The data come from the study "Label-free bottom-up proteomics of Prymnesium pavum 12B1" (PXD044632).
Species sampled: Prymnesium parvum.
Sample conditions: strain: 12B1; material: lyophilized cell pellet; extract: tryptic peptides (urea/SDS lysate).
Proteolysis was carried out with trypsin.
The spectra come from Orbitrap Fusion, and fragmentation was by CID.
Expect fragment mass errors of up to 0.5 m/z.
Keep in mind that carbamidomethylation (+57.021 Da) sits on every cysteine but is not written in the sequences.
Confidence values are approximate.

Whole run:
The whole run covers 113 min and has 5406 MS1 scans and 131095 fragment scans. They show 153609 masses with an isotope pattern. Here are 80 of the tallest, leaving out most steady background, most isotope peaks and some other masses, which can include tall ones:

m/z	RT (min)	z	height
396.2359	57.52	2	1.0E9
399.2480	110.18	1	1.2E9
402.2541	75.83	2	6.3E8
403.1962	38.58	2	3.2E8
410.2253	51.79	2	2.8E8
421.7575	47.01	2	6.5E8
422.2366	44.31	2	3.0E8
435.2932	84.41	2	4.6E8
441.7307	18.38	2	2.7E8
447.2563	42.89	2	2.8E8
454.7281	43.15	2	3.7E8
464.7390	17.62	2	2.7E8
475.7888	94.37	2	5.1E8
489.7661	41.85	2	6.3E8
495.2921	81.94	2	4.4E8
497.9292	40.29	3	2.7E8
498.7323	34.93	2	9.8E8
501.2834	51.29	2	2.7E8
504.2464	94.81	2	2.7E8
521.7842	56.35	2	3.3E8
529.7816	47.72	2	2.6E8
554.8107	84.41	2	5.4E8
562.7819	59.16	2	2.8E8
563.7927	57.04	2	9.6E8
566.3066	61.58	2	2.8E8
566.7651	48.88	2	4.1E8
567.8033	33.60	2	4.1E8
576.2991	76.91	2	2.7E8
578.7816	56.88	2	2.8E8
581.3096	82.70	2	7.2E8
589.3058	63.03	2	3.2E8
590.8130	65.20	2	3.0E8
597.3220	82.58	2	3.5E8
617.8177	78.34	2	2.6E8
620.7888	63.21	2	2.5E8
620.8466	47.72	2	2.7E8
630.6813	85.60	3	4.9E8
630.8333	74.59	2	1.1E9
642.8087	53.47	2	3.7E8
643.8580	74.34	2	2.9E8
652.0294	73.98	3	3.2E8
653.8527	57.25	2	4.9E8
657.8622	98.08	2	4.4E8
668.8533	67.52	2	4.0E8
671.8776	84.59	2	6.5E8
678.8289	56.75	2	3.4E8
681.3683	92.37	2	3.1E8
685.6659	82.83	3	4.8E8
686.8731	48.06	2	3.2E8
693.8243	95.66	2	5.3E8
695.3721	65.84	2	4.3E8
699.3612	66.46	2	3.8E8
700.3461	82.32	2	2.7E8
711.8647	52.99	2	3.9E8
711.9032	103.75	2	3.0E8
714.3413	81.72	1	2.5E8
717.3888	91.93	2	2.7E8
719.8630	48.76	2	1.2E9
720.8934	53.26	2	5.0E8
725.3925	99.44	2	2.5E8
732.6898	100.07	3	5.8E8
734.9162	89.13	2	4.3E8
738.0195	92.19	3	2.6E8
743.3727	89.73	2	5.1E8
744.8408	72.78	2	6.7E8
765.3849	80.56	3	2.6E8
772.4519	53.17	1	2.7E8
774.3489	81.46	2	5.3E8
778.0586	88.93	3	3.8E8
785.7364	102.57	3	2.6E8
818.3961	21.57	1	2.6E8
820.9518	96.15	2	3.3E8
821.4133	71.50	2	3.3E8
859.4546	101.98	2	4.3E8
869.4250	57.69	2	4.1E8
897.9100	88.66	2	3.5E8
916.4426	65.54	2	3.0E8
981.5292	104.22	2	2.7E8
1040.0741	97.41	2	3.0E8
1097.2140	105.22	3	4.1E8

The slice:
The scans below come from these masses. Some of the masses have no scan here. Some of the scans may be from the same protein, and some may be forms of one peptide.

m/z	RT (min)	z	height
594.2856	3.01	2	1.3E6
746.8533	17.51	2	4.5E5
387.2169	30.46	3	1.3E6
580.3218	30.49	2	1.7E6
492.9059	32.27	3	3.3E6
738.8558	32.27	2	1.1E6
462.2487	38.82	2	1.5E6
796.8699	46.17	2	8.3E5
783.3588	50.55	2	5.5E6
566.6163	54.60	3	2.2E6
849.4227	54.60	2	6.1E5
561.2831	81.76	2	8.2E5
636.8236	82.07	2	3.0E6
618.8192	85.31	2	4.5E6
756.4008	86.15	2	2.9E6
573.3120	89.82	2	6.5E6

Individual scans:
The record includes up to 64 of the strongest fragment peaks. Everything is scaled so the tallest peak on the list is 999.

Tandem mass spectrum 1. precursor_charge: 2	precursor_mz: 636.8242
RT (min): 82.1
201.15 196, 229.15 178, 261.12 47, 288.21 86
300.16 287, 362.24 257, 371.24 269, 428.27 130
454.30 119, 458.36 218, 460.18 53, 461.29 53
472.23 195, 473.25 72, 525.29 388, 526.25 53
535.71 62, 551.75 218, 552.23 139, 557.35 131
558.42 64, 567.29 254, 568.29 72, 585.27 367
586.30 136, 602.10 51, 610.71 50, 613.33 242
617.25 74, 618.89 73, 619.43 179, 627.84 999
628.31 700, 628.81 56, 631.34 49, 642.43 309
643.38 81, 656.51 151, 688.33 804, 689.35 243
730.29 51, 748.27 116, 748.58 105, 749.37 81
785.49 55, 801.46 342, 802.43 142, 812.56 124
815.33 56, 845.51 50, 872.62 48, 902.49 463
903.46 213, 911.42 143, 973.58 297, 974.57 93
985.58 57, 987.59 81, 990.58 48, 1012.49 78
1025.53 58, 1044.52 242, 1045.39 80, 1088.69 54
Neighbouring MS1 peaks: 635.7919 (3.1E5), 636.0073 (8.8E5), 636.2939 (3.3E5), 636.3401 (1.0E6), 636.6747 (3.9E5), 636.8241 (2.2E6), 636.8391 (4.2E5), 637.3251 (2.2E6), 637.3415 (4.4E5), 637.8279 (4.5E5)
Candidate: DLAATLYYNTK
Match confidence: 99%
From: Uncharacterized protein (AB1Y20_005542, A0AB34J629)
Peaks accounted for: 201.15 (a2); 229.15 (b2); 300.16 (b3); 362.24 (y3); 371.24 (b4); 454.30 (b5-H2O); 472.23 (b5); 473.25 (b5 13C); 525.29 (y4); 526.25 (y4 13C); 557.35 (a6); 567.29 (b6-H2O); 568.29 (b6-H2O 13C); 585.27 (b6); 586.30 (b6 13C); 627.84 (precursor-H2O++); 688.33 (y5); 689.35 (y5 13C); 748.27 (b7); 801.46 (y6); 802.43 (y6 13C); 902.49 (y7); 903.46 (y7 13C); 911.42 (b8); 973.58 (y8); 974.57 (y8 13C); 1025.53 (b9); 1044.52 (y9); 1045.39 (y9 13C)

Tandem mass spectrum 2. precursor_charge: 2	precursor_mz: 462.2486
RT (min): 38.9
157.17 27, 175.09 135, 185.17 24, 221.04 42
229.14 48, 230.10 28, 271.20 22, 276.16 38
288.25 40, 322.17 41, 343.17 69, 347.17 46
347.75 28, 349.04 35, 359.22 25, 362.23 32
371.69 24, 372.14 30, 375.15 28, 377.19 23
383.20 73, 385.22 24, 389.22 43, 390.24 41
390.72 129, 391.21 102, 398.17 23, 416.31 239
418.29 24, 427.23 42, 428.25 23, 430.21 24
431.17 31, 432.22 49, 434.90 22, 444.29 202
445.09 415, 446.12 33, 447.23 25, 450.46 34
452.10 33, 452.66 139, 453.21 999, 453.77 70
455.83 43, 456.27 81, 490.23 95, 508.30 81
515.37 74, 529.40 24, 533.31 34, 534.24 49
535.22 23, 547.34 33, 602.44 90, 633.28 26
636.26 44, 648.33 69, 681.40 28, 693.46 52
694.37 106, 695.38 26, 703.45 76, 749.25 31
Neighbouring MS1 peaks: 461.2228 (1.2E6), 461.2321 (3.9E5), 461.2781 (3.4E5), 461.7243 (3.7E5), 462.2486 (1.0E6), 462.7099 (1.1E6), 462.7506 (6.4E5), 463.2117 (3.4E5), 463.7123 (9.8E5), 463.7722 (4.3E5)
Candidate: YGTSVGAIR
Match confidence: 99%
From: Guanylate kinase-like domain-containing protein (AB1Y20_013021, A0AB34IK85)
Peaks accounted for: 157.17 (y1-H2O); 175.09 (y1); 221.04 (b2); 271.20 (y2-NH3); 288.25 (y2); 322.17 (b3); 359.22 (y3); 391.21 (b4-H2O); 416.31 (y4); 453.21 (precursor-H2O++); 490.23 (b5-H2O); 508.30 (b5); 515.37 (y5); 547.34 (b6-H2O); 602.44 (y6); 636.26 (b7); 703.45 (y7)

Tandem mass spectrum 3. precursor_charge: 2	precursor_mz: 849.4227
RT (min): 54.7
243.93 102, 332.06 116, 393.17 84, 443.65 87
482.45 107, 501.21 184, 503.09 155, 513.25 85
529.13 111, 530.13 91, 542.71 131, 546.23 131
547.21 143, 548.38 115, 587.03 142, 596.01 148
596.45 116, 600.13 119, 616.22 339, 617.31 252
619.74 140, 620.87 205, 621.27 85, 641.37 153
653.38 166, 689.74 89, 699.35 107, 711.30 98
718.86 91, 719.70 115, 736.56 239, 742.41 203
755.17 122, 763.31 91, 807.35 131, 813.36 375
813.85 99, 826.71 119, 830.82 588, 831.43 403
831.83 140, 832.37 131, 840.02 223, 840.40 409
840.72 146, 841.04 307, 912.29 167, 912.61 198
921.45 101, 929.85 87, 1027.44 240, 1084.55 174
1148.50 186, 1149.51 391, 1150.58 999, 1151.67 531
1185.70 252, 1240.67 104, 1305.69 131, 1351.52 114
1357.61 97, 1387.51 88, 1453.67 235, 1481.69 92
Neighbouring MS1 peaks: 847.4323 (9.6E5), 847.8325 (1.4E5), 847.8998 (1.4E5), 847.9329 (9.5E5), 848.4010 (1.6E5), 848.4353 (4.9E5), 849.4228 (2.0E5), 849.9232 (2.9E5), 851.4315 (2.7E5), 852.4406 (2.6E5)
Candidate: ILNGDTGDVATDTIHR
Match confidence: 99%
From: Beta-glucosidase (AB1Y20_022941, A0AB34JE33)
Peaks accounted for: 513.25 (b5); 542.71 (y10++); 596.45 (b6-H2O); 641.37 (y5); 653.38 (b7-H2O); 736.56 (y14++); 742.41 (y6); 813.36 (y7); 840.40 (precursor-H2O++); 912.61 (y8); 1027.44 (y9); 1084.55 (y10); 1185.70 (y11); 1357.61 (y13); 1453.67 (y14-H2O)

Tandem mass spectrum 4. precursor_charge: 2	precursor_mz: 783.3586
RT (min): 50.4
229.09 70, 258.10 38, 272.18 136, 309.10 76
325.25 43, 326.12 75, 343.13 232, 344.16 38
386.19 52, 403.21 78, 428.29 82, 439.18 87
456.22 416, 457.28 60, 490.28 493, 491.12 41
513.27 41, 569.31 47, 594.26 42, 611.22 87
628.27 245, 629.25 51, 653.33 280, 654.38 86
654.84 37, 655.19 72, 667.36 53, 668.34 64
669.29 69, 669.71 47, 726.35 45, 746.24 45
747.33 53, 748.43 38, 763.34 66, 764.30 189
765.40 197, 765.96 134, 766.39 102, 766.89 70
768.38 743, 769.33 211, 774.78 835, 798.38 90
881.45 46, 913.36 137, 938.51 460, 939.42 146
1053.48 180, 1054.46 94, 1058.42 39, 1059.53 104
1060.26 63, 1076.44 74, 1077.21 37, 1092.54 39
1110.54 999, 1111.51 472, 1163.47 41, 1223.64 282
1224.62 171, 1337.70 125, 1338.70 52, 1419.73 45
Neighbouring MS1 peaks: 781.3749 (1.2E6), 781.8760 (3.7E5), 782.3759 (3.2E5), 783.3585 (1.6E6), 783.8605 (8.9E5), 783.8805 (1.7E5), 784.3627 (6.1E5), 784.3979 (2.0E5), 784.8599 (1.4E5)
Candidate: NNNLGDGIDYSQQK
Match confidence: 99%
From: Uncharacterized protein (AB1Y20_007605, A0AB34IVV2)
Peaks accounted for: 229.09 (b2); 258.10 (y2-NH3); 325.25 (b3-H2O); 326.12 (b3-NH3); 343.13 (b3); 386.19 (y3-NH3); 403.21 (y3); 428.29 (a4); 439.18 (b4-NH3); 456.22 (b4); 457.28 (b4 13C); 490.28 (y4); 491.12 (y4 13C); 513.27 (b5); 611.22 (b6-NH3); 628.27 (b6); 629.25 (b6 13C); 653.33 (y5); 654.38 (y5 13C); 667.36 (b7-H2O); 668.34 (b7-NH3); 669.29 (y12++); 726.35 (y13++); 768.38 (y6); 769.33 (y6 13C); 774.78 (precursor-H2O++); 798.38 (b8); 881.45 (y7); 913.36 (b9); 938.51 (y8); 939.42 (y8 13C); 1053.48 (y9); 1054.46 (y9 13C); 1058.42 (b10-H2O); 1059.53 (b10-NH3); 1076.44 (b10); 1092.54 (y10-H2O); 1110.54 (y10); 1111.51 (y10 13C); 1163.47 (b11); 1223.64 (y11); 1224.62 (y11 13C); 1337.70 (y12); 1338.70 (y12 13C); 1419.73 (b13)

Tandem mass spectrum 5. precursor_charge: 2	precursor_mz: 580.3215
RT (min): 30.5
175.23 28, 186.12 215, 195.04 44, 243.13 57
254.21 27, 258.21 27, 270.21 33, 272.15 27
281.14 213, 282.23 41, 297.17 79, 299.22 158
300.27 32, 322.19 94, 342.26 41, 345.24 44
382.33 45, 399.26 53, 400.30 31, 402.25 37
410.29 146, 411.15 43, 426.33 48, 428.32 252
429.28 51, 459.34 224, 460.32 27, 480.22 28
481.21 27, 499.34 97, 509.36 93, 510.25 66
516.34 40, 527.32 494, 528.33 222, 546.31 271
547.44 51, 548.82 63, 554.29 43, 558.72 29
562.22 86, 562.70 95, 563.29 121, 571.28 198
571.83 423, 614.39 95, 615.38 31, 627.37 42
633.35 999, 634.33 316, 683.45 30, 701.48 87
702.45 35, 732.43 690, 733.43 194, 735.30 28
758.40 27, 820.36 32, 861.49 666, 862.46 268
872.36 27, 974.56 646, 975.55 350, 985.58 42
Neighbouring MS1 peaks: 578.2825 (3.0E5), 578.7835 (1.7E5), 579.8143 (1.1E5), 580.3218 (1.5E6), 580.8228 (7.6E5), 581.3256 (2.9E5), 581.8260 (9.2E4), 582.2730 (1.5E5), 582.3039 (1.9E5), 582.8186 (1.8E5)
Candidate: GKLEVSSGNLR
Match confidence: 99%
From: Uncharacterized protein (AB1Y20_005542, A0AB34J629)
Peaks accounted for: 175.23 (y1); 186.12 (b2); 270.21 (y2-H2O); 281.14 (b3-H2O); 299.22 (b3); 402.25 (y3); 410.29 (b4-H2O); 411.15 (b4-H2O 13C); 428.32 (b4); 429.28 (b4 13C); 459.34 (y4); 460.32 (y4 13C); 499.34 (a5); 509.36 (b5-H2O); 527.32 (b5); 546.31 (y5); 547.44 (y5 13C); 571.28 (precursor-H2O++); 614.39 (b6); 633.35 (y6); 634.33 (y6 13C); 683.45 (b7-H2O); 701.48 (b7); 702.45 (b7 13C); 732.43 (y7); 733.43 (y7 13C); 758.40 (b8); 861.49 (y8); 862.46 (y8 13C); 872.36 (b9); 974.56 (y9); 975.55 (y9 13C); 985.58 (b10)

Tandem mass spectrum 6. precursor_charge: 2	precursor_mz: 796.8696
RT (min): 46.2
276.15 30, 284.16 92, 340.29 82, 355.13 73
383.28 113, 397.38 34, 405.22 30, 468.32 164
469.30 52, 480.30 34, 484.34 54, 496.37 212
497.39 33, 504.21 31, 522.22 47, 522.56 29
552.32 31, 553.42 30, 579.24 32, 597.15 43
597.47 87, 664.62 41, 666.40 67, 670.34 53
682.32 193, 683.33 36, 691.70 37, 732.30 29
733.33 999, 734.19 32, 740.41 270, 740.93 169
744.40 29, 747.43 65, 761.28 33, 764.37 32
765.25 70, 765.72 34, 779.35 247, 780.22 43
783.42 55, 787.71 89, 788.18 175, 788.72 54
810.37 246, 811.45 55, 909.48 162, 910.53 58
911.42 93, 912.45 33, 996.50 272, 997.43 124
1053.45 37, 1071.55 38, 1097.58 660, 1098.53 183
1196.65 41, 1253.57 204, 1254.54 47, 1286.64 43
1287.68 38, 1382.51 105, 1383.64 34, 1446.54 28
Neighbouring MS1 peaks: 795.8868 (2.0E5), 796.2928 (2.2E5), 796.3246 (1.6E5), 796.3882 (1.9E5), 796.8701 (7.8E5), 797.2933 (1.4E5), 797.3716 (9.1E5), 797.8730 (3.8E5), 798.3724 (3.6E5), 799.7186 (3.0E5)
Candidate: LPEGVTSVQCSQCK
Match confidence: 99%
From: YABBY protein C-terminal domain-containing protein (AB1Y20_017535, A0AB34JNQ6)
Peaks accounted for: 340.29 (b3); 397.38 (b4); 468.32 (a5); 496.37 (b5); 497.39 (b5 13C); 504.21 (y4-H2O); 522.22 (y4); 597.47 (b6); 666.40 (b7-H2O); 682.32 (y5); 683.33 (y5 13C); 740.41 (y13++); 783.42 (b8); 788.18 (precursor-H2O++); 810.37 (y6); 811.45 (y6 13C); 909.48 (y7); 910.53 (y7 13C); 911.42 (b9); 912.45 (b9 13C); 996.50 (y8); 997.43 (y8 13C); 1071.55 (b10); 1097.58 (y9); 1098.53 (y9 13C); 1196.65 (y10); 1253.57 (y11); 1254.54 (y11 13C); 1286.64 (b12); 1287.68 (b12 13C); 1382.51 (y12); 1383.64 (y12 13C)

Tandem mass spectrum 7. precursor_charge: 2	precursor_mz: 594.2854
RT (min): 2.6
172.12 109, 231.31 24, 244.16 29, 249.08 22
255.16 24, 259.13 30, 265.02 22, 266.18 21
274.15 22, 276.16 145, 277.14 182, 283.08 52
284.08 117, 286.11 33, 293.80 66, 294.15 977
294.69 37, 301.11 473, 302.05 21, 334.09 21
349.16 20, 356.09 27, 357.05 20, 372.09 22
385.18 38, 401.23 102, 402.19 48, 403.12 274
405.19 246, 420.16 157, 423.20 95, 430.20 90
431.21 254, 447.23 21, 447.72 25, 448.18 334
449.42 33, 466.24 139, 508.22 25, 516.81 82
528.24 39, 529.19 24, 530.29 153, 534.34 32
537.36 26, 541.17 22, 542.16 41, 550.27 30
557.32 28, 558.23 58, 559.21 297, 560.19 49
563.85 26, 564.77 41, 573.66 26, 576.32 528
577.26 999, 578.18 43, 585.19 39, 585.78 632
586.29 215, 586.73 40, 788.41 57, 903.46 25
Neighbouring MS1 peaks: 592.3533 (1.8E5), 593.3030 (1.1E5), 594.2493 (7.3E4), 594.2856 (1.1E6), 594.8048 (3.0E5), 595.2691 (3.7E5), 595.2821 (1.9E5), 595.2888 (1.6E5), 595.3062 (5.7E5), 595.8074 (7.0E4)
Candidate: unidentified

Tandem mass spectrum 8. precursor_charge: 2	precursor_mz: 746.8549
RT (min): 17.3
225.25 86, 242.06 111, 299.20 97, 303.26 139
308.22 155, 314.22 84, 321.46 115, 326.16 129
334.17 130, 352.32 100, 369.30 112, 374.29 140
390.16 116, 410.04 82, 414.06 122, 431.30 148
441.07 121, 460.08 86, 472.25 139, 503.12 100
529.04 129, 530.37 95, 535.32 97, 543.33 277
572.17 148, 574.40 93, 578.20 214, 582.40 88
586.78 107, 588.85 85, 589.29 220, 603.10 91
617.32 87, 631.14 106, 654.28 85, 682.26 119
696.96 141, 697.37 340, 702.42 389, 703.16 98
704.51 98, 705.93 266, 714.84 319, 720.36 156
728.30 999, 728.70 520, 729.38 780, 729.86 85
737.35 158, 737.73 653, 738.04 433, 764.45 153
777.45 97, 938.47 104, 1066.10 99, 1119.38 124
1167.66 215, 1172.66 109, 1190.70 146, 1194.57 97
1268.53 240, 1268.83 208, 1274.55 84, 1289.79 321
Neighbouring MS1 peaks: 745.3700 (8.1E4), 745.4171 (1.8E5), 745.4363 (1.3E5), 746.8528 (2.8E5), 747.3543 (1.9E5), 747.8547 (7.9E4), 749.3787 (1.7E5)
Candidate: SHTGTGGM(+15.99)SSSLAVGK
Match confidence: 90%
From: Uncharacterized protein (AB1Y20_007605, A0AB34IVV2)
Peaks accounted for: 225.25 (b2); 303.26 (y3); 308.22 (b3-H2O); 326.16 (b3); 374.29 (y4); 574.40 (y6); 737.73 (precursor-H2O++); 1167.66 (y13); 1172.66 (b13-H2O); 1190.70 (b13); 1268.83 (y14); 1289.79 (b14)

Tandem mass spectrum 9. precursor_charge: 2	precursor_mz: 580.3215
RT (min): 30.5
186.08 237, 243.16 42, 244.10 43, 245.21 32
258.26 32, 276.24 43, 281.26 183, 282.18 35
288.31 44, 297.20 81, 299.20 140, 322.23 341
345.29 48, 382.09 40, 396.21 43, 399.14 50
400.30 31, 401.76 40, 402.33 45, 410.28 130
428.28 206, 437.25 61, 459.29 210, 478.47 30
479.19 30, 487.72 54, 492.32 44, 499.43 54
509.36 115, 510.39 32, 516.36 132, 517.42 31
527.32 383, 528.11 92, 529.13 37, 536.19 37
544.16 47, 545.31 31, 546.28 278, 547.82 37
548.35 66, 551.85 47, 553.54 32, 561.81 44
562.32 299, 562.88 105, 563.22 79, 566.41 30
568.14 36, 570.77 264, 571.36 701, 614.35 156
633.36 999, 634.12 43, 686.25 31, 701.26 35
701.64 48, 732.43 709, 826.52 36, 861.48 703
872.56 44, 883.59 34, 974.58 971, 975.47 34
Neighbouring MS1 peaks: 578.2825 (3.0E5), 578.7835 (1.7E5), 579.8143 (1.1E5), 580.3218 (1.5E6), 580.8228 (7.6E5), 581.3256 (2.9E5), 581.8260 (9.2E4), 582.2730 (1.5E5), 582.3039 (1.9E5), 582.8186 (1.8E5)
Same precursor as scan 5 and at about the same time. Recurring here: scan 5's b9, y3, y4, y5, y6, y7, y8 and y9.
Candidate: GKLEVSSGNLR
Match confidence: 99%
From: Uncharacterized protein (AB1Y20_005542, A0AB34J629)
Peaks accounted for: 186.08 (b2); 281.26 (b3-H2O); 288.31 (y2); 299.20 (b3); 402.33 (y3); 410.28 (b4-H2O); 428.28 (b4); 459.29 (y4); 509.36 (b5-H2O); 527.32 (b5); 546.28 (y5); 551.85 (y10++); 571.36 (precursor-H2O++); 614.35 (b6); 633.36 (y6); 732.43 (y7); 861.48 (y8); 872.56 (b9); 974.58 (y9); 975.47 (y9 13C)

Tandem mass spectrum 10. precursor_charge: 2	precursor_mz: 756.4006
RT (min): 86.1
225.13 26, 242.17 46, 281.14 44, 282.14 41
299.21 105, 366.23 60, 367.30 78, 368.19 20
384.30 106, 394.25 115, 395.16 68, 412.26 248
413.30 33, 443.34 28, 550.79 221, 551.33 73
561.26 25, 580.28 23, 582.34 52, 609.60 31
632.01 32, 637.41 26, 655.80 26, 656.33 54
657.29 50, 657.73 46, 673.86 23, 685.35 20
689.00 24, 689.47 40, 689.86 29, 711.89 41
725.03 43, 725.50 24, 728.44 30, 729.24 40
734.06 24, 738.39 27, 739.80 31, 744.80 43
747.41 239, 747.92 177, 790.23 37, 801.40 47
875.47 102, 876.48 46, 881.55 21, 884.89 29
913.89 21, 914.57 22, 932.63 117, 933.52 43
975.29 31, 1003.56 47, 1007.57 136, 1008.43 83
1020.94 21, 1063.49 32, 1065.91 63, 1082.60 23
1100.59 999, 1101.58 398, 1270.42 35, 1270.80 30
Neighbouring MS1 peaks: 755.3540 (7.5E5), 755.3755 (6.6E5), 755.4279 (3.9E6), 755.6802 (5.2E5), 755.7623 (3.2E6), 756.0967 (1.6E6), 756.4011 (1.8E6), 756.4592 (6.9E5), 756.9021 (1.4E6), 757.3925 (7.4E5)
Candidate: QLGIPAGPPVCGAFK
Match confidence: 99%
From: Uncharacterized protein (AB1Y20_007605, A0AB34IVV2)
Peaks accounted for: 225.13 (b2-NH3); 242.17 (b2); 281.14 (b3-H2O); 299.21 (b3); 384.30 (a4); 394.25 (b4-H2O); 412.26 (b4); 413.30 (b4 13C); 550.79 (y11++); 580.28 (b6); 582.34 (y5); 637.41 (b7); 747.41 (precursor-H2O++); 875.47 (y8); 876.48 (y8 13C); 932.63 (y9); 933.52 (y9 13C); 1003.56 (y10); 1082.60 (y11-H2O); 1100.59 (y11); 1101.58 (y11 13C); 1270.80 (y13)

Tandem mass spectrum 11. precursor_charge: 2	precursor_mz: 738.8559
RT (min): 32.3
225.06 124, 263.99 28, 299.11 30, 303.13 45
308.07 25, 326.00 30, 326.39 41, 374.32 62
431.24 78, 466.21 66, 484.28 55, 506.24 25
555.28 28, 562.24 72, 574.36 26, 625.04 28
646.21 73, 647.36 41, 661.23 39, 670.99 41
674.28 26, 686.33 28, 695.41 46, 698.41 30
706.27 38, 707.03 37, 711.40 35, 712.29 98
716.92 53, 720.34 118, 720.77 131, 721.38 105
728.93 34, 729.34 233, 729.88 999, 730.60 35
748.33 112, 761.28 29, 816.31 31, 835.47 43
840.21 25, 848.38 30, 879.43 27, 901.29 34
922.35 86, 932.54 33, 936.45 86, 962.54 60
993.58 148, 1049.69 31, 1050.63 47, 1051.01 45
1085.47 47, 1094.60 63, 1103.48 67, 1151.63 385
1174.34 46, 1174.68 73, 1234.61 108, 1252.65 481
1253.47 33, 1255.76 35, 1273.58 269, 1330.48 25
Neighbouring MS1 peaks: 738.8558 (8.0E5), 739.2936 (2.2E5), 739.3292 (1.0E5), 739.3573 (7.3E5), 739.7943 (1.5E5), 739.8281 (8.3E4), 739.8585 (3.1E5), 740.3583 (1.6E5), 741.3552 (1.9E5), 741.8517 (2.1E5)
Relative to scan 8, the neutral mass is about 16.00 Da lighter. The peaks in common include that scan's b2, y3, y4 and y6. Moved by the same mass: that scan's b13 to 1174.68, b14 to 1273.58, y13 to 1151.63, y14 to 1252.65.
Candidate: SHTGTGGMSSSLAVGK
Match confidence: 99%
From: Uncharacterized protein (AB1Y20_007605, A0AB34IVV2)
Peaks accounted for: 225.06 (b2); 303.13 (y3); 374.32 (y4); 466.21 (b5-H2O); 484.28 (b5); 574.36 (y6); 695.41 (y15++); 711.40 (b8-H2O); 712.29 (b8-NH3); 729.34 (b8); 729.88 (precursor-H2O++); 748.33 (y8); 816.31 (b9); 879.43 (y9); 936.45 (y10); 993.58 (y11); 1085.47 (b12-H2O); 1094.60 (y12); 1103.48 (b12); 1151.63 (y13); 1174.68 (b13); 1234.61 (y14-H2O); 1252.65 (y14); 1253.47 (y14 13C); 1255.76 (b14-H2O); 1273.58 (b14)

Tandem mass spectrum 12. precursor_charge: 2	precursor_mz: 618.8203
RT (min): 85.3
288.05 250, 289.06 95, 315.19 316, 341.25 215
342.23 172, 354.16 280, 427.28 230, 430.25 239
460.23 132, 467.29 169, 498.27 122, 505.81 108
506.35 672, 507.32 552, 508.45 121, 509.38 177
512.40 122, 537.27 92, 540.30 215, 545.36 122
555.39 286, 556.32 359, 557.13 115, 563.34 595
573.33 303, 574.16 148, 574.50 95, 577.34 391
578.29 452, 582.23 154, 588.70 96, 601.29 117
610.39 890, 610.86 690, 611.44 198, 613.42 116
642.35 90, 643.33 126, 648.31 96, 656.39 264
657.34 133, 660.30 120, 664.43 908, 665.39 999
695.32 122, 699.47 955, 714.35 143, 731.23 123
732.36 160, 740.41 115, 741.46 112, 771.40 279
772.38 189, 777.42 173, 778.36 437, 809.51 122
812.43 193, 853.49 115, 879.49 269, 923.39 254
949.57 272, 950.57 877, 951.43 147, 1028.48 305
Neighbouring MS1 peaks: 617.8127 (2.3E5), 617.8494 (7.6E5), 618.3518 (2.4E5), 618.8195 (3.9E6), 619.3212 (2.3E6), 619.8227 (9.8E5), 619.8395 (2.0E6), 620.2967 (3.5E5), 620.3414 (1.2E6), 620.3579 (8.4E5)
Candidate: WTATLSAPFSR
Match confidence: 99%
From: Uncharacterized protein (AB1Y20_005542, A0AB34J629)
Peaks accounted for: 288.05 (b2); 341.25 (b3-H2O); 460.23 (b4); 506.35 (y4); 545.36 (a5); 555.39 (b5-H2O); 573.33 (b5); 574.16 (b5 13C); 577.34 (y5); 642.35 (b6-H2O); 660.30 (b6); 664.43 (y6); 777.42 (y7); 949.57 (y9)

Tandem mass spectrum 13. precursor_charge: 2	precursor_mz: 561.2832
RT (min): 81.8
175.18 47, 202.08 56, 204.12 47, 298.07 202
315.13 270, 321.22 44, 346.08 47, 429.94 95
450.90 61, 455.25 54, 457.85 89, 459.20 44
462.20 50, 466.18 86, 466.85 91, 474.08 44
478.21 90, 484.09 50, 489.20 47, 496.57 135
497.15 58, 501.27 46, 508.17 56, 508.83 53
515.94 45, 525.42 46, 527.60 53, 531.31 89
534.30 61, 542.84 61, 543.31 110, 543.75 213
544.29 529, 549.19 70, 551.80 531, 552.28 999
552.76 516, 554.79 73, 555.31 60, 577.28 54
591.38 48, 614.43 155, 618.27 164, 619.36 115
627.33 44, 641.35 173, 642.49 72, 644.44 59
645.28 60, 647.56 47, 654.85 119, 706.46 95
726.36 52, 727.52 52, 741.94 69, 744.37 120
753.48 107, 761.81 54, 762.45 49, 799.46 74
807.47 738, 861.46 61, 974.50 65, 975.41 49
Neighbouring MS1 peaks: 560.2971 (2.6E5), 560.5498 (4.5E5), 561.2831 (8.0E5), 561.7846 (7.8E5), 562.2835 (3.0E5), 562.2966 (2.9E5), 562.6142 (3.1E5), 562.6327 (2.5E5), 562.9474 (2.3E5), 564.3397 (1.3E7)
Candidate: WQTDISLMK
Match confidence: 99%
From: Beta-glucosidase (AB1Y20_022941, A0AB34JE33)
Peaks accounted for: 298.07 (b2-NH3); 315.13 (b2); 478.21 (y4); 531.31 (b4); 552.28 (precursor-H2O++); 591.38 (y5); 627.33 (b5-NH3); 644.44 (b5); 706.46 (y6); 807.47 (y7)

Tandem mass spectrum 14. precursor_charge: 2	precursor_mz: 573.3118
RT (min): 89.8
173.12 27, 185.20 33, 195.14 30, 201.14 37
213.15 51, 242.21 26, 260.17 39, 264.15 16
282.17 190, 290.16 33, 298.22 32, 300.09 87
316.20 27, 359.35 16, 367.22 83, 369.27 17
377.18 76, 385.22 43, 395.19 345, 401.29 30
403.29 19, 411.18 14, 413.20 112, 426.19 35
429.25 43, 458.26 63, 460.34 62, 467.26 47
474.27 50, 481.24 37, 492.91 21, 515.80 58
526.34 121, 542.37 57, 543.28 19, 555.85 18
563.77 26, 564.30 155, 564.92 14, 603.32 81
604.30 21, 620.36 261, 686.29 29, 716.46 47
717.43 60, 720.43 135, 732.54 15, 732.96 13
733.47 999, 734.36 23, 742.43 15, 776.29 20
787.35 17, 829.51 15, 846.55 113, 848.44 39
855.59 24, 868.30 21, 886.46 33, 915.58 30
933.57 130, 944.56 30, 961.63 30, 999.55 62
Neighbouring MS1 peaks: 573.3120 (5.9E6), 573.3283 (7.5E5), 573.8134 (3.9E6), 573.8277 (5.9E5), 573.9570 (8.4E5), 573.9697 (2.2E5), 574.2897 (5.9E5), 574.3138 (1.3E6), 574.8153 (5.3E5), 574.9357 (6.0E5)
Candidate: DPSIICTVLK
Match confidence: 99%
From: Uncharacterized protein (AB1Y20_007605, A0AB34IVV2)
Peaks accounted for: 185.20 (a2); 195.14 (b2-H2O); 213.15 (b2); 242.21 (y2-H2O); 260.17 (y2); 282.17 (b3-H2O); 300.09 (b3); 367.22 (y6++); 385.22 (a4); 395.19 (b4-H2O); 413.20 (b4); 460.34 (y4); 467.26 (y8++); 515.80 (y9++); 526.34 (b5); 564.30 (precursor-H2O++); 603.32 (y5-NH3); 604.30 (y5-NH3 13C); 620.36 (y5); 686.29 (b6); 716.46 (y6-NH3); 733.47 (y6); 734.36 (y6 13C); 787.35 (b7); 846.55 (y7); 886.46 (b8); 915.58 (y8-H2O); 933.57 (y8); 999.55 (b9)

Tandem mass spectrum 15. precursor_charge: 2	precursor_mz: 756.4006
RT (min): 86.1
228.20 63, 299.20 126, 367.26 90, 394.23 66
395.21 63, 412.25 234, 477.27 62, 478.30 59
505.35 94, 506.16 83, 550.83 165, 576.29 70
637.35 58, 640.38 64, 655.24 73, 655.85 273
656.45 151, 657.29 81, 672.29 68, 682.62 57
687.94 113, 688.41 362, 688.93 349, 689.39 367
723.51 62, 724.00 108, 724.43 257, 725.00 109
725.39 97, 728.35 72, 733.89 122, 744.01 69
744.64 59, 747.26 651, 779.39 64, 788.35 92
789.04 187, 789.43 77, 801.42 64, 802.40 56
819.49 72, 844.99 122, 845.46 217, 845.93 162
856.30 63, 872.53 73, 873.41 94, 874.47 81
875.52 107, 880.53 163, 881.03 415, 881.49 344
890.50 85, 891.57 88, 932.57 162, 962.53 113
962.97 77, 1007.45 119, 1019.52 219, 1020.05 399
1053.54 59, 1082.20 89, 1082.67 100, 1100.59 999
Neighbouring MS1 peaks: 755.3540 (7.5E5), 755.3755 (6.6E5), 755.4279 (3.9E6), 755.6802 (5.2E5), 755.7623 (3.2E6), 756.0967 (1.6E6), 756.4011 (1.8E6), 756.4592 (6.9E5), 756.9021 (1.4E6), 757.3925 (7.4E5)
The same precursor as scan 10 and at about the same time. Shared peaks include that scan's b3, b4, b7, y8, y9, y11 and y11++.
Candidate: QLGIPAGPPVCGAFK
Match confidence: 90%
From: Uncharacterized protein (AB1Y20_007605, A0AB34IVV2)
Peaks accounted for: 299.20 (b3); 394.23 (b4-H2O); 412.25 (b4); 550.83 (y11++); 637.35 (b7); 747.26 (precursor-H2O++); 875.52 (y8); 932.57 (y9); 1100.59 (y11)

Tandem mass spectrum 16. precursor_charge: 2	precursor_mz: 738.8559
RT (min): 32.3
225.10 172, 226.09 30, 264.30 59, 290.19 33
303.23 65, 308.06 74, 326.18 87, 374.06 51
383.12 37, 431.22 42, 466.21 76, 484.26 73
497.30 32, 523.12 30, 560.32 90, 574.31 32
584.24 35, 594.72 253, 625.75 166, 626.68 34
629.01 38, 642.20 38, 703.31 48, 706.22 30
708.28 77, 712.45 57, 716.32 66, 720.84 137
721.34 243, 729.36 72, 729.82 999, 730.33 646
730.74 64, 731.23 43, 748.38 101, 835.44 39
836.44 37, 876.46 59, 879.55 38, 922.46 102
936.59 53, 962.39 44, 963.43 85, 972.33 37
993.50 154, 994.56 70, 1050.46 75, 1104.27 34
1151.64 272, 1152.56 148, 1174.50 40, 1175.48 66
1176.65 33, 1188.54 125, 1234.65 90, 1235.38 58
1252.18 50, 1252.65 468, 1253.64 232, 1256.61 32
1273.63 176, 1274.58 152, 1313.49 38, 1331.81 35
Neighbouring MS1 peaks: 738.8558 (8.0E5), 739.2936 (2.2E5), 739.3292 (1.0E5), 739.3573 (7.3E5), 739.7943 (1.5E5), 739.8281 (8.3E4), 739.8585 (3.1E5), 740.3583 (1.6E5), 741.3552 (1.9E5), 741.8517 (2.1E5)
Same precursor as scan 11 and at about the same time. Recurring here: scan 11's y3, y6, y8, y9, y10, y11, y13 and y14.
Candidate: SHTGTGGMSSSLAVGK
Match confidence: 99%
From: Uncharacterized protein (AB1Y20_007605, A0AB34IVV2)
Peaks accounted for: 225.10 (b2); 303.23 (y3); 308.06 (b3-H2O); 326.18 (b3); 383.12 (b4); 466.21 (b5-H2O); 484.26 (b5); 497.30 (y11++); 574.31 (y6); 729.36 (b8); 729.82 (precursor-H2O++); 748.38 (y8); 879.55 (y9); 936.59 (y10); 962.39 (a11); 972.33 (b11-H2O); 993.50 (y11); 994.56 (y11 13C); 1151.64 (y13); 1152.56 (y13 13C); 1174.50 (b13); 1234.65 (y14-H2O); 1252.65 (y14); 1253.64 (y14 13C); 1273.63 (b14); 1274.58 (b14 13C)

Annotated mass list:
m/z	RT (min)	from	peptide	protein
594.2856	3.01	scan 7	unknown	-
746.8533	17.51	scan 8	SHTGTGGM(+15.99)SSSLAVGK	Uncharacterized protein (A0AB34IVV2)
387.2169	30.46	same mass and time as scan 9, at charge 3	GKLEVSSGNLR	Uncharacterized protein (A0AB34J629)
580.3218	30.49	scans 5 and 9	GKLEVSSGNLR	Uncharacterized protein (A0AB34J629)
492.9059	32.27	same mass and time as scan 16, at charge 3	SHTGTGGMSSSLAVGK	Uncharacterized protein (A0AB34IVV2)
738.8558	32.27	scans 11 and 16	SHTGTGGMSSSLAVGK	Uncharacterized protein (A0AB34IVV2)
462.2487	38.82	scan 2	YGTSVGAIR	Guanylate kinase-like domain-containing protein (A0AB34IK85)
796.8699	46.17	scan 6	LPEGVTSVQCSQCK	YABBY protein C-terminal domain-containing protein (A0AB34JNQ6)
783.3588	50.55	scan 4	NNNLGDGIDYSQQK	Uncharacterized protein (A0AB34IVV2)
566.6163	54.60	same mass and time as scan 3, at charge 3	ILNGDTGDVATDTIHR	Beta-glucosidase (A0AB34JE33)
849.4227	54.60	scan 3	ILNGDTGDVATDTIHR	Beta-glucosidase (A0AB34JE33)
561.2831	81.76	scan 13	WQTDISLMK	Beta-glucosidase (A0AB34JE33)
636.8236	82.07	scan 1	DLAATLYYNTK	Uncharacterized protein (A0AB34J629)
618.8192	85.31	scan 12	WTATLSAPFSR	Uncharacterized protein (A0AB34J629)
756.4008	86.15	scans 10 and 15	QLGIPAGPPVCGAFK	Uncharacterized protein (A0AB34IVV2)
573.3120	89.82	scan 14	DPSIICTVLK	Uncharacterized protein (A0AB34IVV2)

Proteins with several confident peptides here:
- Scans 1, 5, 9 and 12: 3 peptides of Uncharacterized protein (AB1Y20_005542, A0AB34J629). These scans cover residues 20-30, 160-170 and 214-224 of its 238 residues.
- Scans 3 and 13: 2 peptides of Beta-glucosidase (AB1Y20_022941, A0AB34JE33). These scans cover residues 281-305 of its 706 residues.
- Scans 4, 8, 10, 11, 14, 15 and 16: 4 peptides of Uncharacterized protein (AB1Y20_007605, A0AB34IVV2). These scans cover residues 86-116, 215-224 and 258-271 of its 311 residues.